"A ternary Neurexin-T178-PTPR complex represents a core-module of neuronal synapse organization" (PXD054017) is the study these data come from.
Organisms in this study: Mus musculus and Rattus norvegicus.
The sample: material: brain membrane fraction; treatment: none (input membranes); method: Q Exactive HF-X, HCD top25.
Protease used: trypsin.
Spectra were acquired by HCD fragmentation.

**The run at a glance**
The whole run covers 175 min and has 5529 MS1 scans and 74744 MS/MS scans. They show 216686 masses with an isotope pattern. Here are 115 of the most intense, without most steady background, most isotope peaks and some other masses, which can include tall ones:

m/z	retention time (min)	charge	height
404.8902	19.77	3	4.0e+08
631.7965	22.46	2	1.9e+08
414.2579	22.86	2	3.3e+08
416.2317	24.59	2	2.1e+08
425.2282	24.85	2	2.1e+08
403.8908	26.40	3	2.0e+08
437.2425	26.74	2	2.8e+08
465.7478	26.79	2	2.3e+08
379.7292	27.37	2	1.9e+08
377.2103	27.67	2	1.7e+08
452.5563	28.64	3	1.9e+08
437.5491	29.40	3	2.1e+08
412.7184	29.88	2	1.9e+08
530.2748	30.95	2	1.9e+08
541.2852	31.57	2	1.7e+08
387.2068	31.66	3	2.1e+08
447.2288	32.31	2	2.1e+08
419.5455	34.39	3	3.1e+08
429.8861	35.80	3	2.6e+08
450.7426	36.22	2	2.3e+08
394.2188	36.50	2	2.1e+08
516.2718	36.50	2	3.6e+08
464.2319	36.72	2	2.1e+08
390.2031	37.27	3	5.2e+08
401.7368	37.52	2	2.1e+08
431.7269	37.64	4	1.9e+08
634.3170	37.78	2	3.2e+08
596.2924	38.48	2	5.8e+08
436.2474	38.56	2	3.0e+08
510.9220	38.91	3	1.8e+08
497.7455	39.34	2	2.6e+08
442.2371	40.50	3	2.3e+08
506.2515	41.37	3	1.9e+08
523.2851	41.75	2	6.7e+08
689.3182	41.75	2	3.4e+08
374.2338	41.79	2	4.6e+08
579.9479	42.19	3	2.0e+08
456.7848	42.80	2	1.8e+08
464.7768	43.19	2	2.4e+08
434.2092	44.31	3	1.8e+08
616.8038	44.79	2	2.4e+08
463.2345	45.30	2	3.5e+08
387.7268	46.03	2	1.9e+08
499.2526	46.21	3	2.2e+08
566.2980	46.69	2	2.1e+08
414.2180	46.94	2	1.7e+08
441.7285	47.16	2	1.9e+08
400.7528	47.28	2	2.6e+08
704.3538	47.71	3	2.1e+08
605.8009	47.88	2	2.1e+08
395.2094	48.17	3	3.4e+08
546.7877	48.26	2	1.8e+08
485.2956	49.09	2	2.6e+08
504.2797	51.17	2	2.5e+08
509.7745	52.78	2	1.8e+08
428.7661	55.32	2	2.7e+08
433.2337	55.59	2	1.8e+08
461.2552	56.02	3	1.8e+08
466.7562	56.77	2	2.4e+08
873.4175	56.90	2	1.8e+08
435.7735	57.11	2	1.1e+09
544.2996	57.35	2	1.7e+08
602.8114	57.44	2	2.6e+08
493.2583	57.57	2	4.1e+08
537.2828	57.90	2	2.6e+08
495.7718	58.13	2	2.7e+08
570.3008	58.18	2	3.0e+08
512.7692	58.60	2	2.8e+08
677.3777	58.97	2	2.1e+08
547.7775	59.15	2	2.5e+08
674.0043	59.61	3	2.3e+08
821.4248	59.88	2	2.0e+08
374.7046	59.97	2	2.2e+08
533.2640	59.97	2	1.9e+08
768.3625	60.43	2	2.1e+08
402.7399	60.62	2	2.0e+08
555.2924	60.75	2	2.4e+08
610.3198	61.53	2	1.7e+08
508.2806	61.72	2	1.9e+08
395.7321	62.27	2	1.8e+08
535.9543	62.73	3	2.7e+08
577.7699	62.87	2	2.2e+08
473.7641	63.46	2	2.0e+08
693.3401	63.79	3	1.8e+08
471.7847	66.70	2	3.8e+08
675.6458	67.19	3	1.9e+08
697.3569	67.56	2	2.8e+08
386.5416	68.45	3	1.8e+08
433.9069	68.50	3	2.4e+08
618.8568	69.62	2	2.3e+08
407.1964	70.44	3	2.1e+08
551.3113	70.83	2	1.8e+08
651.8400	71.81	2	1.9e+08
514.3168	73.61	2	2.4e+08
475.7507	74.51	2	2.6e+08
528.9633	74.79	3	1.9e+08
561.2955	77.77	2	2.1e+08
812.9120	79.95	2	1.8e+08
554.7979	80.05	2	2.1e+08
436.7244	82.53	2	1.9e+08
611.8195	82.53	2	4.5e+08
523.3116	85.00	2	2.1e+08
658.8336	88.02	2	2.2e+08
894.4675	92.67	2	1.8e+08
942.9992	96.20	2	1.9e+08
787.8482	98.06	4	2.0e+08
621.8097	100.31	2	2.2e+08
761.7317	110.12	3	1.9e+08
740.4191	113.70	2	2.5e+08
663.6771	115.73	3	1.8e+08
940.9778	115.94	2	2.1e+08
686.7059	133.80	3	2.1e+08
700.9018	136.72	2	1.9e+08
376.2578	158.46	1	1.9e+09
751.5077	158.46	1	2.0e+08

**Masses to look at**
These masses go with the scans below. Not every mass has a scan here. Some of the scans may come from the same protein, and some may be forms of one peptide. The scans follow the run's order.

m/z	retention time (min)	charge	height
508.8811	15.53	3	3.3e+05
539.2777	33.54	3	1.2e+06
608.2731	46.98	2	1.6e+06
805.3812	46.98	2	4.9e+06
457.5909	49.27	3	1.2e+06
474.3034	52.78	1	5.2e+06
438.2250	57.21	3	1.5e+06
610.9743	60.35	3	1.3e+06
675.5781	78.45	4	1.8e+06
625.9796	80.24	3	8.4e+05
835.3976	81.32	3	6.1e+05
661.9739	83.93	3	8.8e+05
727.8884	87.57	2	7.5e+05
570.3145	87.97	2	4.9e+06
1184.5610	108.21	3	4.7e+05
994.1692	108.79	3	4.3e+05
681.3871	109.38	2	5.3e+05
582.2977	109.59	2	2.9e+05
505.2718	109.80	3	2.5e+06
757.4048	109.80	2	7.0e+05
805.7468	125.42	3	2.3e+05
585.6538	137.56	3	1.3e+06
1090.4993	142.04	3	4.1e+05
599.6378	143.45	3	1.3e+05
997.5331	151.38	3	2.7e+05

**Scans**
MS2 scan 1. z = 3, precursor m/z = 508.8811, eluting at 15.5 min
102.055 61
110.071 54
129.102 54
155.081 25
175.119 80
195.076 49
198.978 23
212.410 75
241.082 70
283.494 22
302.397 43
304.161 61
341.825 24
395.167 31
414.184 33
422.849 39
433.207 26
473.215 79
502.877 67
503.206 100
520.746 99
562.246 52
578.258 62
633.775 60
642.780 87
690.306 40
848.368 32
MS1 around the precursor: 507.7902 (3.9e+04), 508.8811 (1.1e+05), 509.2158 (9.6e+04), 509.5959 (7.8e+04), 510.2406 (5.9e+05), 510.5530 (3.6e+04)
Annotation: y1 = 175.12, y2 = 304.16, y3 = 433.21, y4 = 562.25, y5 = 690.31, y6 2+ = 414.18, y8 2+ = 520.75, y9 2+ = 578.26, y10 2+ = 642.78, b2 = 241.08, y10-H2O 2+ = 633.78, prec-H2O 3+ = 502.88, prec-NH3 3+ = 503.21, internal HQE = 395.17, immonium E = 102.06, immonium H = 110.07
Proposed sequence: (-17.03)-QEEDGRHQEEER (0.98)
Source protein: Afadin (Afdn, Q9QZQ1)

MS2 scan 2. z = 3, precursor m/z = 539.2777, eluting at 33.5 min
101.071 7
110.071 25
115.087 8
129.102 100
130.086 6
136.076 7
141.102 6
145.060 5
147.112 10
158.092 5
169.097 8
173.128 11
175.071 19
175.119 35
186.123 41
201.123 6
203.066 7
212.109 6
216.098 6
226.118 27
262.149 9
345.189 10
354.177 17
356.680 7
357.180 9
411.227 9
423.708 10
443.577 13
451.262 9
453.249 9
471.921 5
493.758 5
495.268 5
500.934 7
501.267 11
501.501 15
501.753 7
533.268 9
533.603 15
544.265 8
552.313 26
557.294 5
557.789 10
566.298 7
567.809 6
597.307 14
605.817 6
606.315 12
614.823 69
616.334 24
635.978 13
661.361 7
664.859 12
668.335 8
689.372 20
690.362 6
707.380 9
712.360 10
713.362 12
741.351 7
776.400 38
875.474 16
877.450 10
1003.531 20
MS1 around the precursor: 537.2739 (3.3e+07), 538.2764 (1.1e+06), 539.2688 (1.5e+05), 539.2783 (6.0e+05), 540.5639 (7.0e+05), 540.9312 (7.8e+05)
Annotation: y1 = 175.12, y3 = 451.26, y4 = 552.31, y5 = 689.37, y5 2+ = 345.19, y6 = 776.40, y7 = 875.47, y8 = 1003.53, y9 2+ = 566.30, y10 2+ = 614.82, y12 2+ = 707.38, y12 3+ = 471.92, y13 3+ = 500.93, b2 = 203.07, b7 = 741.35, y1-NH3 = 158.09, y8-NH3 2+ = 493.76, y9-H2O 2+ = 557.29, y9-NH3 2+ = 557.79, y10-H2O 2+ = 605.82, y10-NH3 2+ = 606.32, a2 = 175.07, a7 = 713.36, prec-H2O 3+ = 533.27, prec-NH3 3+ = 533.60, internal SG = 145.06, internal GK = 186.12, internal PQ = 226.12, internal PQQ = 354.18, internal PQQV = 453.25, immonium Q = 101.07, immonium H = 110.07, immonium Y = 136.08, y13 3+ M+1 = 501.27
Proposed sequence: DSGKPQQVSHTYIR (0.99)
Source protein: Protocadherin Fat 3 (Fat3, Q8BNA6)

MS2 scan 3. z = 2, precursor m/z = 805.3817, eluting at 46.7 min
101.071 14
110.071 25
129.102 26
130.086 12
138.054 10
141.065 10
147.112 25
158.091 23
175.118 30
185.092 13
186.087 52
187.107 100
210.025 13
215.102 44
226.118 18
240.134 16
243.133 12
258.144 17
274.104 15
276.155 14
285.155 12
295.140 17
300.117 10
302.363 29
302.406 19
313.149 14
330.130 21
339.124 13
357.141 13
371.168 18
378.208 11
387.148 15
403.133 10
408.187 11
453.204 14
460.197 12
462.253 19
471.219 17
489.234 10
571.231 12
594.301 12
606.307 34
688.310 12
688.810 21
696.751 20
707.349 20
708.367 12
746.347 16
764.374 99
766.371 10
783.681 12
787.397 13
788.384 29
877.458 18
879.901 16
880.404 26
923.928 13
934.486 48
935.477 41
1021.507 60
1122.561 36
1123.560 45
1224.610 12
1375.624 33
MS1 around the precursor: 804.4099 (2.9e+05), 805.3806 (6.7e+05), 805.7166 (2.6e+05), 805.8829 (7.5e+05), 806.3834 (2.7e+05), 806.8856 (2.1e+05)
Annotation: no assignments
Proposed sequence: no reliable match

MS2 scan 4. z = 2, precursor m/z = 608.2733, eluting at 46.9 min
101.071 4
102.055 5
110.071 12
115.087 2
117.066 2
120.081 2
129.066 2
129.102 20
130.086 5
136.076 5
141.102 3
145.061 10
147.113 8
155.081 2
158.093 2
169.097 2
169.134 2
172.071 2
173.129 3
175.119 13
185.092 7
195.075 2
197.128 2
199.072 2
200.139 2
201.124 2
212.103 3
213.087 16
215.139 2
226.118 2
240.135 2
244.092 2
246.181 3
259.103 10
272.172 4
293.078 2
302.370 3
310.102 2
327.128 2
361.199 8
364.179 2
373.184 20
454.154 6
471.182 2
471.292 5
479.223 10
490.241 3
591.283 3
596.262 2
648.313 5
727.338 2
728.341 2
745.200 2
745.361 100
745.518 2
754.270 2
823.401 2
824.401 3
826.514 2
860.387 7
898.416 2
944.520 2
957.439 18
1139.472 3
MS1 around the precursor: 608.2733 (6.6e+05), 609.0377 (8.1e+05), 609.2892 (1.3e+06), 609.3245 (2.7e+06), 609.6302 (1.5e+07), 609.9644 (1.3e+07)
Annotation: y1 = 175.12, y2 = 361.20, y3 = 490.24, y4 = 591.28, y5 = 648.31, y6 = 745.36, y6 2+ = 373.18, y7 = 860.39, y8 = 957.44, y8 2+ = 479.22, b2 = 145.06, b3 = 259.10, b5 = 471.18, y1-NH3 = 158.09, y6-NH3 = 728.34, y6-H2O 2+ = 364.18, b5-NH3 = 454.15, a2 = 117.07, internal PG = 155.08, internal GN = 172.07, internal PD-CO = 185.09, internal NP = 212.10, internal PD = 213.09, internal NPD = 327.13, immonium E = 102.06
Proposed sequence: SGNPDPGTEWR (0.99)
Source protein: Serine/threonine-protein kinase LMTK3 (Lmtk3, Q5XJV6)

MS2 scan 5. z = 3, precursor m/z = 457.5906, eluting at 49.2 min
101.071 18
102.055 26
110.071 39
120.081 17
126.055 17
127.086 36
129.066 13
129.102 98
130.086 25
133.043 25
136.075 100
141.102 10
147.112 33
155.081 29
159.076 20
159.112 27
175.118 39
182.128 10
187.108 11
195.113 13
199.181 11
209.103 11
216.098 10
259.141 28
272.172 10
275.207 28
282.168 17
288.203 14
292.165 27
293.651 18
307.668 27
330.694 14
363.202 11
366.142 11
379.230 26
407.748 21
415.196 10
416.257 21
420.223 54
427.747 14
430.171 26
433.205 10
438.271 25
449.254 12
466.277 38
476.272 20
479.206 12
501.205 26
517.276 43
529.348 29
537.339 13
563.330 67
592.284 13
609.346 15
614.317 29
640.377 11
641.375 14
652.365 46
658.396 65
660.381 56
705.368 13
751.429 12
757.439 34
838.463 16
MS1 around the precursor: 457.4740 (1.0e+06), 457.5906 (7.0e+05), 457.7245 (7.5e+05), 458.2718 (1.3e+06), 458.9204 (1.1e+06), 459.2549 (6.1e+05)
Annotation: y1 = 175.12, y2 = 272.17, y4 = 466.28, y5 = 563.33, y5 2+ = 282.17, y6 = 660.38, y6 2+ = 330.69, y7 = 757.44, y8 2+ = 427.75, y9 2+ = 476.27, b2 = 155.08, b5 = 420.22, b6 = 517.28, y4-NH3 = 449.25, a2 = 127.09, internal PPP = 292.17, internal PPPA = 363.20
Proposed sequence: GPPPAPPPPPPPPR (0.99)
Source protein: Serine/threonine-protein kinase LMTK3 (Lmtk3, Q5XJV6)

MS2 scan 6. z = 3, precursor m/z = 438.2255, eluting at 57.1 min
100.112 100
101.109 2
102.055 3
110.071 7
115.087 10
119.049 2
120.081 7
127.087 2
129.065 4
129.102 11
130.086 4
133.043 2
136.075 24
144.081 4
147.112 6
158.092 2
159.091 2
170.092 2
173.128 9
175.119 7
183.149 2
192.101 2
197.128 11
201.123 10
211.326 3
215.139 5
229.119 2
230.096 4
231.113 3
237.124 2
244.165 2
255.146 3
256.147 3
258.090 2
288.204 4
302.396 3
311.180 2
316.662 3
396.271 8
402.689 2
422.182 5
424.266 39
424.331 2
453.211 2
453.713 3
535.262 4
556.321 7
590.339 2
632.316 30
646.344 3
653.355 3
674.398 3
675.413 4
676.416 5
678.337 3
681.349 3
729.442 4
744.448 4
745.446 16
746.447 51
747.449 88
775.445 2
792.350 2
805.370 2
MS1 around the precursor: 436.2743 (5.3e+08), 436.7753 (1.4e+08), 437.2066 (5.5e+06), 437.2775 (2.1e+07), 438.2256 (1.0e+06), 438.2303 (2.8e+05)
Annotation: y1 = 175.12, y3 = 422.18, y4 = 535.26, y5 = 632.32, y5 2+ = 316.66, y6 = 792.35, b3 = 311.18, b4 = 424.27, b6 = 681.35, y1-NH3 = 158.09, a4 = 396.27, a6 = 653.36, immonium C(cam) = 133.04
Proposed sequence: RGPLPC(+57.02)PLC(+57.02)SR (0.99)
Source protein: Serine/threonine-protein kinase LMTK3 (Lmtk3, Q5XJV6)

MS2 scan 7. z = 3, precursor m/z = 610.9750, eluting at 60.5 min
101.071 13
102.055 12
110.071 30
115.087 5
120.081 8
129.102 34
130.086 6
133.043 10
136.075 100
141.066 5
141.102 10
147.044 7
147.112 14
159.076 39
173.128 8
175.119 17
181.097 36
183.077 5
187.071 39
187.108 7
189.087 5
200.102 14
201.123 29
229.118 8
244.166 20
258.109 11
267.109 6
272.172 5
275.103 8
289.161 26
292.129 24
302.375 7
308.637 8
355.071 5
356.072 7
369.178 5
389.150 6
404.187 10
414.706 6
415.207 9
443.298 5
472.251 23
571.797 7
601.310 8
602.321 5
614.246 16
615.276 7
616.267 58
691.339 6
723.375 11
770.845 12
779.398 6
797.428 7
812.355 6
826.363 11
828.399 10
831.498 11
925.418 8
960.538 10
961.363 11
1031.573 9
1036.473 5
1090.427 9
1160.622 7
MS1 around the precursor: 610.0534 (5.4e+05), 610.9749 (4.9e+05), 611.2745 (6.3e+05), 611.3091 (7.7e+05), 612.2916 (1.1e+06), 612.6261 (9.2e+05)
Annotation: y1 = 147.11, y2 = 244.17, y4 = 443.30, y8 = 831.50, y9 = 960.54, y10 = 1031.57, y11 = 1160.62, y14 2+ = 723.38, b2 = 187.07, b3 = 258.11, y1-H2O = 129.10, y1-NH3 = 130.09, y9-NH3 2+ = 472.25, a2 = 159.08, immonium Q = 101.07, immonium E = 102.06
Proposed sequence: DAAQADVEAESSTLAKPK (0.99)
Source protein: Dedicator of cytokinesis 9 (Dock9, F8VPN7)

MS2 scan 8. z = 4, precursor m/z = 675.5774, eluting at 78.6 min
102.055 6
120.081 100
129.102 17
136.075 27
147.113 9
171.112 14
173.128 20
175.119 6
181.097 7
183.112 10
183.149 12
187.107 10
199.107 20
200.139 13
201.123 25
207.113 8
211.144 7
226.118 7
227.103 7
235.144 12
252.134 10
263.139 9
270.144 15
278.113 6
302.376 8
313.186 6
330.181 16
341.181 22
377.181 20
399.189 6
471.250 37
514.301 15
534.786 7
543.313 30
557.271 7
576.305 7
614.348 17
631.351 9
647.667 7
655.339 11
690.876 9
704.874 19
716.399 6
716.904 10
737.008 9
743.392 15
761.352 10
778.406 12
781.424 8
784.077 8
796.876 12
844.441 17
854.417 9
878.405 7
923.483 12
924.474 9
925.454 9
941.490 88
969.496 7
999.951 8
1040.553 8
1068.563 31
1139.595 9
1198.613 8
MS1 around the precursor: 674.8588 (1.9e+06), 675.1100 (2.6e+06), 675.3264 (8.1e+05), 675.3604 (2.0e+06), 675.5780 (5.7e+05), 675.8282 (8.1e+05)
Annotation: no assignments
Proposed sequence: no peptide assigned

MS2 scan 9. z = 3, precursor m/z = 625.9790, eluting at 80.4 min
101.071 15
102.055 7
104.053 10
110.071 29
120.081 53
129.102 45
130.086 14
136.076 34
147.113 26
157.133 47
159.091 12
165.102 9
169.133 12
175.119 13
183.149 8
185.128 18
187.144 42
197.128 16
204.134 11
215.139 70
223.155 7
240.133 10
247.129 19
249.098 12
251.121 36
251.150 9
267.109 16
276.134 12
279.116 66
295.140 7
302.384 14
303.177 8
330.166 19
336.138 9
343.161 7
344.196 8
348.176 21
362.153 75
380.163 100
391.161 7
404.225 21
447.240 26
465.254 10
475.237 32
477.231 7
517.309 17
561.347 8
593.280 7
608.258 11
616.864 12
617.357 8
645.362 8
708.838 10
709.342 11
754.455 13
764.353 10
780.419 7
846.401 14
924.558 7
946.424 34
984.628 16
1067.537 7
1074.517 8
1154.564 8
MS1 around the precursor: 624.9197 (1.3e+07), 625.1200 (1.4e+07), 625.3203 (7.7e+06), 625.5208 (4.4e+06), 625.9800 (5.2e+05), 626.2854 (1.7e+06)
Annotation: y1 = 147.11, y2 = 204.13, y8 = 946.42, y9 = 1074.52, y12 2+ = 708.84, y14 2+ = 846.40, b2 = 185.13, y1-H2O = 129.10, y1-NH3 = 130.09, y10-NH3 2+ = 593.28, y13-NH3 2+ = 764.35, a2 = 157.13, internal QDV = 343.16, internal FQD = 391.16, immonium Q = 101.07, immonium E = 102.06, immonium F = 120.08, immonium W = 159.09, y12 2+ M+1 = 709.34
Proposed sequence: ALFQDVQKPSQDEWGK (0.90)
Source protein: Ferritin light chain 1 (Ftl1, P29391) (or a close relative)

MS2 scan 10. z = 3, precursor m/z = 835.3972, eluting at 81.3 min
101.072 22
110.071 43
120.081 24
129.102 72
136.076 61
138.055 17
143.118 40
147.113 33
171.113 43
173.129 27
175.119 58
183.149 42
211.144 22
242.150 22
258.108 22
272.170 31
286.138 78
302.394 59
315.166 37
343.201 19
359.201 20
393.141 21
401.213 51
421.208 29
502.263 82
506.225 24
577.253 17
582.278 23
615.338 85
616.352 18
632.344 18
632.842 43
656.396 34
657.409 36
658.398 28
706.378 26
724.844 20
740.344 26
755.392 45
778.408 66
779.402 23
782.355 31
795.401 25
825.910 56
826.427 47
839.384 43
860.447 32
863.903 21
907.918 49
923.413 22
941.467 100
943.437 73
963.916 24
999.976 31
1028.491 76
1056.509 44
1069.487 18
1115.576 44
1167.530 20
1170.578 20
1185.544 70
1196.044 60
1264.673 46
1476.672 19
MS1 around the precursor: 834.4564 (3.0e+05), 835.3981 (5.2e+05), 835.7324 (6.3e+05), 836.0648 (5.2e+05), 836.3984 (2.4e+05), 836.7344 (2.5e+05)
Annotation: y1 = 175.12, y3 = 401.21, y4 = 502.26, y5 = 615.34, y6 = 778.41, y7 = 941.47, y8 = 1056.51, y9 = 1185.54, y11 = 1476.67, y13 2+ = 839.38, y14 2+ = 907.92, y15 2+ = 943.44, y16 2+ = 999.98, y18 3+ = 740.34, y19 2+ = 1167.53, y20 2+ = 1196.04, b2 = 171.11, b3 = 286.14, b5 = 506.23, b10 = 1028.49, b13 2+ = 724.84, b14 2+ = 782.36, b15 2+ = 863.90, a2 = 143.12, internal GLA = 242.15, internal GDYG = 393.14, internal YKE = 421.21, immonium H = 110.07, immonium Y = 136.08, y6 M+1 = 779.40
Proposed sequence: IGDYGLAHSNYKEDYYLTPER (0.99)
Source protein: Serine/threonine-protein kinase LMTK3 (Lmtk3, Q5XJV6)

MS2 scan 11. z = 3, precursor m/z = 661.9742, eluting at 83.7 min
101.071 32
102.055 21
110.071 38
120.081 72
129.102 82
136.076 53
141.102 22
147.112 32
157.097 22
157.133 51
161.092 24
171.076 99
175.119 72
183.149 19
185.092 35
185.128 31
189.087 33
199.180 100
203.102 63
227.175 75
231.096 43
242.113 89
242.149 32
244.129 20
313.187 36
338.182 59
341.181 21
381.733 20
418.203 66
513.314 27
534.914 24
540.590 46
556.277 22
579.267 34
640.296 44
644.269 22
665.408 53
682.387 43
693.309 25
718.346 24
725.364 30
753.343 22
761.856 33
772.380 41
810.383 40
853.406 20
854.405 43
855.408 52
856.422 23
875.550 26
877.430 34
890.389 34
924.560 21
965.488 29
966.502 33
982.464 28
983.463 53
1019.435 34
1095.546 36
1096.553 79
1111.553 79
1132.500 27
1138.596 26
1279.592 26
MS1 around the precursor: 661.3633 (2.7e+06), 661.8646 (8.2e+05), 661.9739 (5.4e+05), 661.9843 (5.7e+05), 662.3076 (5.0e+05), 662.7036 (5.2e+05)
Annotation: no assignments
Proposed sequence: unidentified

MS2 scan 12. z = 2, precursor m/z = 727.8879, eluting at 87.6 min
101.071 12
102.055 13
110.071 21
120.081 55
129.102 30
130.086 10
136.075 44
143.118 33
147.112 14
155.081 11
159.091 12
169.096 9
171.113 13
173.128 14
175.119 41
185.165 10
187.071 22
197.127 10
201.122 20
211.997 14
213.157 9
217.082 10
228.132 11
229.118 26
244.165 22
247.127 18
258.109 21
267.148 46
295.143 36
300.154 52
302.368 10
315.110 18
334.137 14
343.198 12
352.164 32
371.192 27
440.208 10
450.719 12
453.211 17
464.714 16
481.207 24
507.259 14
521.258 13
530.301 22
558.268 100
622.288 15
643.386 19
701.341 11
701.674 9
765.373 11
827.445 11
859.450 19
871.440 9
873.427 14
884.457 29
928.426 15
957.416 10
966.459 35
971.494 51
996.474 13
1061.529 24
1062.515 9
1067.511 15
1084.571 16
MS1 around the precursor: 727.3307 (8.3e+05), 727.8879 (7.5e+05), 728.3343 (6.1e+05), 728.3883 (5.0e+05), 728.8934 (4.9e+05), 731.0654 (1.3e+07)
Annotation: y1 = 147.11, y2 = 244.17, y5 = 558.27, y8 = 827.45, y9 = 884.46, y10 = 971.49, y11 = 1084.57, b2 = 229.12, b3 = 300.15, b4 = 371.19, y1-H2O = 129.10, y1-NH3 = 130.09, a2 = 201.12, a4 = 343.20, internal DAA = 258.11, internal PGC(+57.02) = 315.11
Proposed sequence: LDAALSGVGLPGC(+57.02)PK (0.99)
Source protein: Mitogen-activated protein kinase kinase kinase 12 (Map3k12, Q60700)

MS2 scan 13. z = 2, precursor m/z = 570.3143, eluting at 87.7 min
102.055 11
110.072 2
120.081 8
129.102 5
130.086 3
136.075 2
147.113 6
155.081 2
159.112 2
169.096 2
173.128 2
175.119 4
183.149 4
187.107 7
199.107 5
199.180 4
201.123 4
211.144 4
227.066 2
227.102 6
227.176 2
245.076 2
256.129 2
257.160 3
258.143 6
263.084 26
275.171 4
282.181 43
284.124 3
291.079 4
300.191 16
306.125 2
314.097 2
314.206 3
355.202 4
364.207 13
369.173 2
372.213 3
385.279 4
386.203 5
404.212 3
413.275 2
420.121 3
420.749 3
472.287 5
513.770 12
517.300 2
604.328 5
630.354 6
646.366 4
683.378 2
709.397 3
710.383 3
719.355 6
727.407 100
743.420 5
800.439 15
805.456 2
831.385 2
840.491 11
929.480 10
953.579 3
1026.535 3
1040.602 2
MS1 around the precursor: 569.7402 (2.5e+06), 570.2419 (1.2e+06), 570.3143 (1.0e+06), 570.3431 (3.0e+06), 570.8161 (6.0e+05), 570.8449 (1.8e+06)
Annotation: y1 = 175.12, y5 = 646.37, y6 = 743.42, y6 2+ = 372.21, y7 = 800.44, y8 = 929.48, y9 = 1026.54, y9 2+ = 513.77, b2 = 211.14, a2 = 183.15, immonium E = 102.06, immonium F = 120.08
Proposed sequence: LPEGPPNFLR (0.90)

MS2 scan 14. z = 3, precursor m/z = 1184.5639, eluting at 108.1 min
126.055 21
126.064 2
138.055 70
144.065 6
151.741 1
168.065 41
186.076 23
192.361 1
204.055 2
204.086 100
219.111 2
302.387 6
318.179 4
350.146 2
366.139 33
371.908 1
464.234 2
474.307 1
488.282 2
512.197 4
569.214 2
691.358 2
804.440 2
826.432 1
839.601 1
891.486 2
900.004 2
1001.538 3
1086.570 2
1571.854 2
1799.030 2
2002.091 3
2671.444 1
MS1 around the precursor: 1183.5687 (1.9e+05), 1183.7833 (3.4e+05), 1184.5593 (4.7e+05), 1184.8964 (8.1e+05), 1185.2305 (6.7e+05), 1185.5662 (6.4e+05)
Annotation: no assignments
Proposed sequence: no confident match

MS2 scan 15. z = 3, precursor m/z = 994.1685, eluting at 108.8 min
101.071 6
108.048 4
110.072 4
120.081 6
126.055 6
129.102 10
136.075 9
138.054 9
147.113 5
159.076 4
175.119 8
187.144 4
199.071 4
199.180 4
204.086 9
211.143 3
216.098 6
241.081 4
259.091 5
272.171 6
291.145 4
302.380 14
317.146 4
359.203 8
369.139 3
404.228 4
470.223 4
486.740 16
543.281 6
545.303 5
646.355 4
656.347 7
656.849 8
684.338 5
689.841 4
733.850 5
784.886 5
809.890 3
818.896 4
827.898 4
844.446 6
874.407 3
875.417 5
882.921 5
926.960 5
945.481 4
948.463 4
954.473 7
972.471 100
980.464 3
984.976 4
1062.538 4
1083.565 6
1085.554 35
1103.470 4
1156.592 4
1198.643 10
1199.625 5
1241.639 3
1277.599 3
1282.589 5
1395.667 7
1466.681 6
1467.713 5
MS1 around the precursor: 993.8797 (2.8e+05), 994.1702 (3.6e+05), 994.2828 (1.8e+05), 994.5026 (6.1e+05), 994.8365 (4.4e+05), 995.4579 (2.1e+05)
Annotation: y1 = 175.12, y2 = 272.17, y3 = 359.20, y5 = 545.30, y8 = 875.42, y9 = 972.47, y9 2+ = 486.74, y10 = 1085.55, y10 2+ = 543.28, y11 = 1198.64, b2 = 159.08, b12 = 1282.59, b13 = 1395.67, b14 2+ = 733.85, b16 2+ = 827.90, b18 2+ = 948.46, b5-H2O = 470.22, b16-H2O 2+ = 818.90, b17-H2O 2+ = 882.92, internal LP = 211.14, internal SQ = 216.10, internal TSQ = 317.15, immonium Q = 101.07, immonium H = 110.07
Proposed sequence: ASESITDVHLNDLATSQILPSNESVSPR (0.90)
Source protein: Ubiquitin carboxyl-terminal hydrolase 33 (Usp33, Q8R5K2)

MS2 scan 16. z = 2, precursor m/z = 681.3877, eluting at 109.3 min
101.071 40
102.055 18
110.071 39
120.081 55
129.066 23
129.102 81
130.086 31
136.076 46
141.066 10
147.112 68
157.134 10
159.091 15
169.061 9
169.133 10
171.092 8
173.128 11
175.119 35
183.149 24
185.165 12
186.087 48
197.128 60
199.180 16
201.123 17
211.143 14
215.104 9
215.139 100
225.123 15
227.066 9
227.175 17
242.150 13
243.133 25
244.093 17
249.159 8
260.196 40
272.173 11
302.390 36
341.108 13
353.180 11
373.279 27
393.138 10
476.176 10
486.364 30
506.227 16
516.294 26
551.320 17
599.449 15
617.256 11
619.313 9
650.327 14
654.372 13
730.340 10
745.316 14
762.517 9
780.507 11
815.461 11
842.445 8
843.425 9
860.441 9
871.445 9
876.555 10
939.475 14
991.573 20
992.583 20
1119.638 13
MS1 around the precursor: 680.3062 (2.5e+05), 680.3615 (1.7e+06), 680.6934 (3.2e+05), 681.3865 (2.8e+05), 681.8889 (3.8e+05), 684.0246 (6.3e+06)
Annotation: y1 = 147.11, y2 = 260.20, y3 = 373.28, y4 = 486.36, y5 = 599.45, y6 = 762.52, y7 = 876.56, y8 = 991.57, y9 = 1119.64, b2 = 243.13, y1-H2O = 129.10, y1-NH3 = 130.09, y9-H2O 2+ = 551.32, b2-H2O = 225.12, b3-H2O = 353.18, b6-H2O = 745.32, a1 = 102.06, a2 = 215.14, internal DNY = 393.14, internal DNYL = 506.23, immonium Q = 101.07, immonium Y = 136.08, y8 M+1 = 992.58
Proposed sequence: EIQDNYLLIIK (0.99)
Source protein: Protocadherin Fat 3 (Fat3, Q8BNA6)

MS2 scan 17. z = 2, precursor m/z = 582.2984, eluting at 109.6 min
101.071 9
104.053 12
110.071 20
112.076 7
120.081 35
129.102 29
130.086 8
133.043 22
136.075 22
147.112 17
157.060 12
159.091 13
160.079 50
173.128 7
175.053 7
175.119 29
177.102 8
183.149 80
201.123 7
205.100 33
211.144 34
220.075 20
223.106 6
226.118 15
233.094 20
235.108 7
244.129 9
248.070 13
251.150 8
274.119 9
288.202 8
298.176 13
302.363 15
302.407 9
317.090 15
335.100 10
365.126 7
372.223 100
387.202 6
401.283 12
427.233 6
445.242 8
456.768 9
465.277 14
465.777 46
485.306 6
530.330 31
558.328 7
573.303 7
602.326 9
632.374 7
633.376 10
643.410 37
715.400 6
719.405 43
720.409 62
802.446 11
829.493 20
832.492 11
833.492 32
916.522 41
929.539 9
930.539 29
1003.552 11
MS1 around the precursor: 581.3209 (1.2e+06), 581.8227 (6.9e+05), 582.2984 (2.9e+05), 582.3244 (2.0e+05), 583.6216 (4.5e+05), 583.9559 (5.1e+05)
Annotation: y1 = 175.12, y2 = 288.20, y3 = 401.28, y4 = 530.33, y5 = 643.41, y6 = 829.49, y7 = 916.52, y8 = 1003.55, b2 = 248.07, b3 = 335.10, b3-H2O = 317.09, a1 = 133.04, a2 = 220.08, internal SWI = 387.20, immonium W = 159.09
Proposed sequence: C(+57.02)SSWIELIR (0.99)
Source protein: C2 domain-containing protein 5 (C2cd5, A0A0N4SW93)

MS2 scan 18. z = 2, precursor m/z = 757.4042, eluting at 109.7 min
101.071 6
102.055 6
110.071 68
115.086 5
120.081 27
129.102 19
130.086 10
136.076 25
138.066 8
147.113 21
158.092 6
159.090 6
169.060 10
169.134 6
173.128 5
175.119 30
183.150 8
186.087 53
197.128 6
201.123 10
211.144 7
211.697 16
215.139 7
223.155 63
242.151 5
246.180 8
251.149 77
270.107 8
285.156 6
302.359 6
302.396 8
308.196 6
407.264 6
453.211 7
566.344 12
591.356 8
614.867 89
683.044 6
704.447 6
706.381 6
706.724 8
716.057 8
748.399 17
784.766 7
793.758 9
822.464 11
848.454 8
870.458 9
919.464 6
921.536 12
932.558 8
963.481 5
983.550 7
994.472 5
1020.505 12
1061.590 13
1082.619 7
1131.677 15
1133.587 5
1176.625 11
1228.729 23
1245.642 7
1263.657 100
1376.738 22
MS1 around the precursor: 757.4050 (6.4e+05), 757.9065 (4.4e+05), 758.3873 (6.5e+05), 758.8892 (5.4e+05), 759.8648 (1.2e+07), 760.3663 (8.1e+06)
Annotation: y1 = 175.12, y5 = 591.36, y6 = 704.45, y8 = 932.56, y9 = 1061.59, y10 = 1176.63, y11 = 1263.66, y12 = 1376.74, b2 = 251.15, b4 = 453.21, b9 = 994.47, y1-NH3 = 158.09, y11-H2O = 1245.64, a2 = 223.16, prec-H2O 2+ = 748.40, internal LS-CO = 173.13, internal LS = 201.12, immonium E = 102.06, immonium H = 110.07, immonium F = 120.08
Proposed sequence: HLSDEEVLAFVVR (0.99)
Source protein: Serine/threonine-protein kinase LMTK3 (Lmtk3, Q5XJV6)
Probable second peptide in the scan: GQVPPLVTTNFLVK (2+, m/z 756.94): y1 = 147.11, b2 = 186.09, y2 = 246.18, b3 = 285.16, y7 = 822.46, y8 = 921.54, y10 = 1131.68, y11 = 1228.73

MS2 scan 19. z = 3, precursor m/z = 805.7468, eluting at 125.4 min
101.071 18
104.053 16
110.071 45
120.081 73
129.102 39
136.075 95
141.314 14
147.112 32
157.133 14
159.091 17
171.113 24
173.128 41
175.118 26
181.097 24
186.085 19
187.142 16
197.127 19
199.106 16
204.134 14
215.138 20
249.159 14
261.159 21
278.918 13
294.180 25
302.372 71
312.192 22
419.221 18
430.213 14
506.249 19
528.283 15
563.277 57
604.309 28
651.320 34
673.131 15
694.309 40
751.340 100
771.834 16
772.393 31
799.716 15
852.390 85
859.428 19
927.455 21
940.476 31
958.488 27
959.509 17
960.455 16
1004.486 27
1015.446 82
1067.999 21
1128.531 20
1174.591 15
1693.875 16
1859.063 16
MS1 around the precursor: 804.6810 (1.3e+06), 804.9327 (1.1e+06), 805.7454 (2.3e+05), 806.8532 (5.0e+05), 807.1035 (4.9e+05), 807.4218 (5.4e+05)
Annotation: y1 = 147.11, y2 = 204.13, y5 = 419.22, y6 = 506.25, y7 = 563.28, y8 = 694.31, y9 = 751.34, y10 = 852.39, y11 = 1015.45, y12 = 1128.53, b2 = 215.14, b5 = 604.31, b11 = 1174.59, y1-H2O = 129.10, b2-H2O = 197.13, b7-H2O = 772.39, b8-H2O = 859.43, b9-H2O = 958.49, a2 = 187.14, internal PT-CO = 171.11, internal PT-H2O = 181.10, internal PT = 199.11, internal PTL-H2O = 294.18, internal PTL = 312.19, immonium Q = 101.07, immonium M = 104.05, immonium F = 120.08, immonium Y = 136.08
Proposed sequence: LTQNFSVSVPTLIYTGMGSGSAGK (0.99)
Source protein: C2 domain-containing protein 5 (C2cd5, A0A0N4SW93)

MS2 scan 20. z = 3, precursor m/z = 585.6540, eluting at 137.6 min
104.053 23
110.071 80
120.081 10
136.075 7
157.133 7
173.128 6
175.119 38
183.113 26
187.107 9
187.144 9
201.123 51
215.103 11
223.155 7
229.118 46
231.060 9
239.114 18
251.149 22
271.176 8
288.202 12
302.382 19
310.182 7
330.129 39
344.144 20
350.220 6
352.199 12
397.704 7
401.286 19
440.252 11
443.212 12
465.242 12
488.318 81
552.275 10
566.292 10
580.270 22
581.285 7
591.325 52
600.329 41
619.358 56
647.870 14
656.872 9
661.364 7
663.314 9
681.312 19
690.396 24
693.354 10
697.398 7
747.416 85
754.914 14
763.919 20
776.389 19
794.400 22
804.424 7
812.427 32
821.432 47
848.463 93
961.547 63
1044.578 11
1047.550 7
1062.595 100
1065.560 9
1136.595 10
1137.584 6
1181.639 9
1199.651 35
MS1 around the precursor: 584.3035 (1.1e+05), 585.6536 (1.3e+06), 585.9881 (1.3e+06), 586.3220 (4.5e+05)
Annotation: y1 = 175.12, y2 = 288.20, y3 = 401.29, y4 = 488.32, y5 = 619.36, y5 2+ = 310.18, y6 = 690.40, y7 = 747.42, y8 = 848.46, y9 = 961.55, y10 = 1062.60, y11 = 1199.65, y11 2+ = 600.33, y12 2+ = 656.87, y14 2+ = 763.92, y15 2+ = 821.43, b2 = 229.12, b3 = 344.14, b4 = 443.21, b6 = 693.35, b7 = 794.40, b7 2+ = 397.70, b10 = 1065.56, b11 = 1136.60, y2-NH3 = 271.18, y10-H2O = 1044.58, y11-H2O = 1181.64, y11-H2O 2+ = 591.33, y12-H2O 2+ = 647.87, y13-H2O 2+ = 697.40, y14-H2O 2+ = 754.91, y15-H2O 2+ = 812.43, b7-H2O = 776.39, b10-H2O = 1047.55, a2 = 201.12, internal DV-CO = 187.11, internal DV = 215.10, internal LH-CO = 223.16, internal DD = 231.06, internal HT = 239.11, internal LH = 251.15, internal DDV = 330.13, internal VLH = 350.22, internal LHT = 352.20, internal DVLH = 465.24, immonium M = 104.05, immonium H = 110.07, b11 M+1 = 1137.58
Proposed sequence: IDDVLHTLTGAMSLLR (0.99)
Source protein: Afadin (Afdn, Q9QZQ1)

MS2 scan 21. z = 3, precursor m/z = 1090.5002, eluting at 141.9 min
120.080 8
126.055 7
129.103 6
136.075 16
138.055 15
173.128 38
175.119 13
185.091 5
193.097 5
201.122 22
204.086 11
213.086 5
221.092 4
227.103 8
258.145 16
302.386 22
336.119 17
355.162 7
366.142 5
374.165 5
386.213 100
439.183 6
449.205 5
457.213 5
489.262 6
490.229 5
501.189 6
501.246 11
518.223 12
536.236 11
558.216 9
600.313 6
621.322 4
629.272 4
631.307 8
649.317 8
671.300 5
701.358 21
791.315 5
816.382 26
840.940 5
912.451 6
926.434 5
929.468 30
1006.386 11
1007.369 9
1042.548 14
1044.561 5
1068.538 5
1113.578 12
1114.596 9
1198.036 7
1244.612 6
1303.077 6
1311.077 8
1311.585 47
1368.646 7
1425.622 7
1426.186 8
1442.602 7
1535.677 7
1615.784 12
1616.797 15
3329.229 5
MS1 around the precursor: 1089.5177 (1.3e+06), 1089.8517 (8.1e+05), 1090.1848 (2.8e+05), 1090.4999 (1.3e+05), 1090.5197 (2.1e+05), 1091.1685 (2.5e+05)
Annotation: no assignments
Proposed sequence: no reliable match

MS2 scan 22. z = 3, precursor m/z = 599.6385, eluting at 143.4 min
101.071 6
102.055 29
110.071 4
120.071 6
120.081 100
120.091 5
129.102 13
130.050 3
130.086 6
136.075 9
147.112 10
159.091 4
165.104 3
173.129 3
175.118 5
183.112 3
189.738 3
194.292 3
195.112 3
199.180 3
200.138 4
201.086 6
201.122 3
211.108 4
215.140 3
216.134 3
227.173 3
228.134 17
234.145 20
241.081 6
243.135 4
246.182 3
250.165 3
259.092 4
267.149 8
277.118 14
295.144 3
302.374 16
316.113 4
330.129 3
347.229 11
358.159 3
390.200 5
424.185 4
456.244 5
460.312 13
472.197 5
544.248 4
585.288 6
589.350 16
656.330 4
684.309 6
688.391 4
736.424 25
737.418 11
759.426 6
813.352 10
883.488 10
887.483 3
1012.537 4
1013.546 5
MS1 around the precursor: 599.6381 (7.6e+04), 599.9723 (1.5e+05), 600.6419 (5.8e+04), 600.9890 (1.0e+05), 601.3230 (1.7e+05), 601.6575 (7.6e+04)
Annotation: y1 = 147.11, y2 = 234.15, y3 = 347.23, y4 = 460.31, y5 = 589.35, y6 = 736.42, y7 = 883.49, y8 = 1012.54, b2 = 228.13, b4 = 456.24, b5 = 585.29, b6 = 656.33, y1-H2O = 129.10, y1-NH3 = 130.09, y2-H2O = 216.13, b2-NH3 = 211.11, a2 = 200.14, internal IS-CO = 173.13, internal IS-H2O = 183.11, internal LI-CO = 199.18, internal EA = 201.09, internal IS = 201.12, internal EL-CO = 215.14, internal LI = 227.17, internal EE-H2O = 241.08, internal EL = 243.14, internal EE = 259.09, internal FF-CO = 267.15, internal EF = 277.12, internal FF = 295.14, internal DEA = 316.11, internal EAE = 330.13, internal LDE = 358.16, internal FEL = 390.20, internal EFF = 424.19, internal NLDE = 472.20, immonium E = 102.06, immonium F = 120.08, y6 M+1 = 737.42, y8 M+1 = 1013.55
Proposed sequence: INLDEAEEFFELISK (0.99)
Source protein: Regulator of G-protein signaling 12 (Rgs12, Q8CGE9)

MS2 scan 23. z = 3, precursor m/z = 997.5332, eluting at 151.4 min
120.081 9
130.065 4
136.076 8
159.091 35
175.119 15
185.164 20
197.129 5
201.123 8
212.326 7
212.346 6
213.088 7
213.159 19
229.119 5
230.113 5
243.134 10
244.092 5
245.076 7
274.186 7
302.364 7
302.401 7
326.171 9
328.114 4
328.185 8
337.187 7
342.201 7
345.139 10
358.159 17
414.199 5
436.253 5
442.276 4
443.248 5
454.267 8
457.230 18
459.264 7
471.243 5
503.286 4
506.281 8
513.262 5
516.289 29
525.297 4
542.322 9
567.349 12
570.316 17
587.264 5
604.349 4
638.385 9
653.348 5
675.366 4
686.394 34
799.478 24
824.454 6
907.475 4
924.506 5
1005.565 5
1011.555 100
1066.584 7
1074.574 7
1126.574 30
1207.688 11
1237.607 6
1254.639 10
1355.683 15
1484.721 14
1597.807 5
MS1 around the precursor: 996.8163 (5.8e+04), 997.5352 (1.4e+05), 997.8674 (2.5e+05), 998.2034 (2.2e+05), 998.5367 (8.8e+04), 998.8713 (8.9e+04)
Annotation: y1 = 175.12, y2 = 274.19, y4 = 459.26, y5 = 516.29, y7 = 686.39, y8 = 799.48, y10 = 1011.56, y10 2+ = 506.28, y11 = 1126.57, y12 = 1254.64, y13 = 1355.68, y14 = 1484.72, y15 = 1597.81, b2 = 213.16, b3 = 342.20, b4 = 457.23, b5 = 570.32, b9 = 924.51, b12 = 1207.69, y12-NH3 = 1237.61, b10-H2O = 1005.57, a2 = 185.16, a5 = 542.32, internal PV = 197.13, internal TV = 201.12, internal DP = 213.09, internal DL = 229.12, internal TQ = 230.11, internal LE = 243.13, internal QD = 244.09, internal ED = 245.08, internal DLP = 326.17, internal DPD = 328.11, internal TQD = 345.14, internal LED = 358.16, internal PVGTV = 454.27, internal LEDL = 471.24, internal PVGTVI = 567.35, immonium W = 159.09
Proposed sequence: VLEDLPVGTVIAWLETQDPDLGLGGQVR (0.99)
Source protein: Protocadherin Fat 3 (Fat3, Q8BNA6)

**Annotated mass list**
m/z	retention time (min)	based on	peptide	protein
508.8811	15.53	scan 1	(-17.03)-QEEDGRHQEEER	Afdn
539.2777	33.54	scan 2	DSGKPQQVSHTYIR	Fat3
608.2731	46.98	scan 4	SGNPDPGTEWR	Lmtk3
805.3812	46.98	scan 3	not assigned	-
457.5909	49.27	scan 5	GPPPAPPPPPPPPR	Lmtk3
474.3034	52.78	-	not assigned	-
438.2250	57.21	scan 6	RGPLPC(+57.02)PLC(+57.02)SR	Lmtk3
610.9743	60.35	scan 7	DAAQADVEAESSTLAKPK	Dock9
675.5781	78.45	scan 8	not assigned	-
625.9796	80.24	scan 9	ALFQDVQKPSQDEWGK	Ftl1 (or a close relative)
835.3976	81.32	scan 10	IGDYGLAHSNYKEDYYLTPER	Lmtk3
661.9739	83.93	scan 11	not assigned	-
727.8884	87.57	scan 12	LDAALSGVGLPGC(+57.02)PK	Map3k12
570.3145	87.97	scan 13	LPEGPPNFLR	-
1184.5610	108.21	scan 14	not assigned	-
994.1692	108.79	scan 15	ASESITDVHLNDLATSQILPSNESVSPR	Usp33
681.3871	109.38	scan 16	EIQDNYLLIIK	Fat3
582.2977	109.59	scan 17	C(+57.02)SSWIELIR	C2cd5
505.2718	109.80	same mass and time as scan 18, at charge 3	HLSDEEVLAFVVR	Lmtk3
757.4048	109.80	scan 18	HLSDEEVLAFVVR	Lmtk3
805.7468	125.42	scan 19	LTQNFSVSVPTLIYTGMGSGSAGK	C2cd5
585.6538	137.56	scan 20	IDDVLHTLTGAMSLLR	Afdn
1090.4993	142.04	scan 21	not assigned	-
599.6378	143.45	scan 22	INLDEAEEFFELISK	Rgs12
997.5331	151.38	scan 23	VLEDLPVGTVIAWLETQDPDLGLGGQVR	Fat3

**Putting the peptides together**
- Scans 1 and 20: 2 peptides of Afadin (Afdn, Q9QZQ1). These scans cover residues 759-774 and 1628-1639 of its 1820 residues.
- Scans 2, 16 and 23: 3 peptides of Protocadherin Fat 3 (Fat3, Q8BNA6). These scans cover residues 119-129, 944-971 and 3524-3537 of its 4555 residues.
- Scans 4, 5, 6, 10 and 18: 5 peptides of Serine/threonine-protein kinase LMTK3 (Lmtk3, Q5XJV6). These scans cover residues 282-302, 353-365, 661-671, 745-758 and 1055-1065 of its 1424 residues.
- Scans 17 and 19: 2 peptides of C2 domain-containing protein 5 (C2cd5, A0A0N4SW93). These scans cover residues 294-317 and 876-884 of its 1052 residues.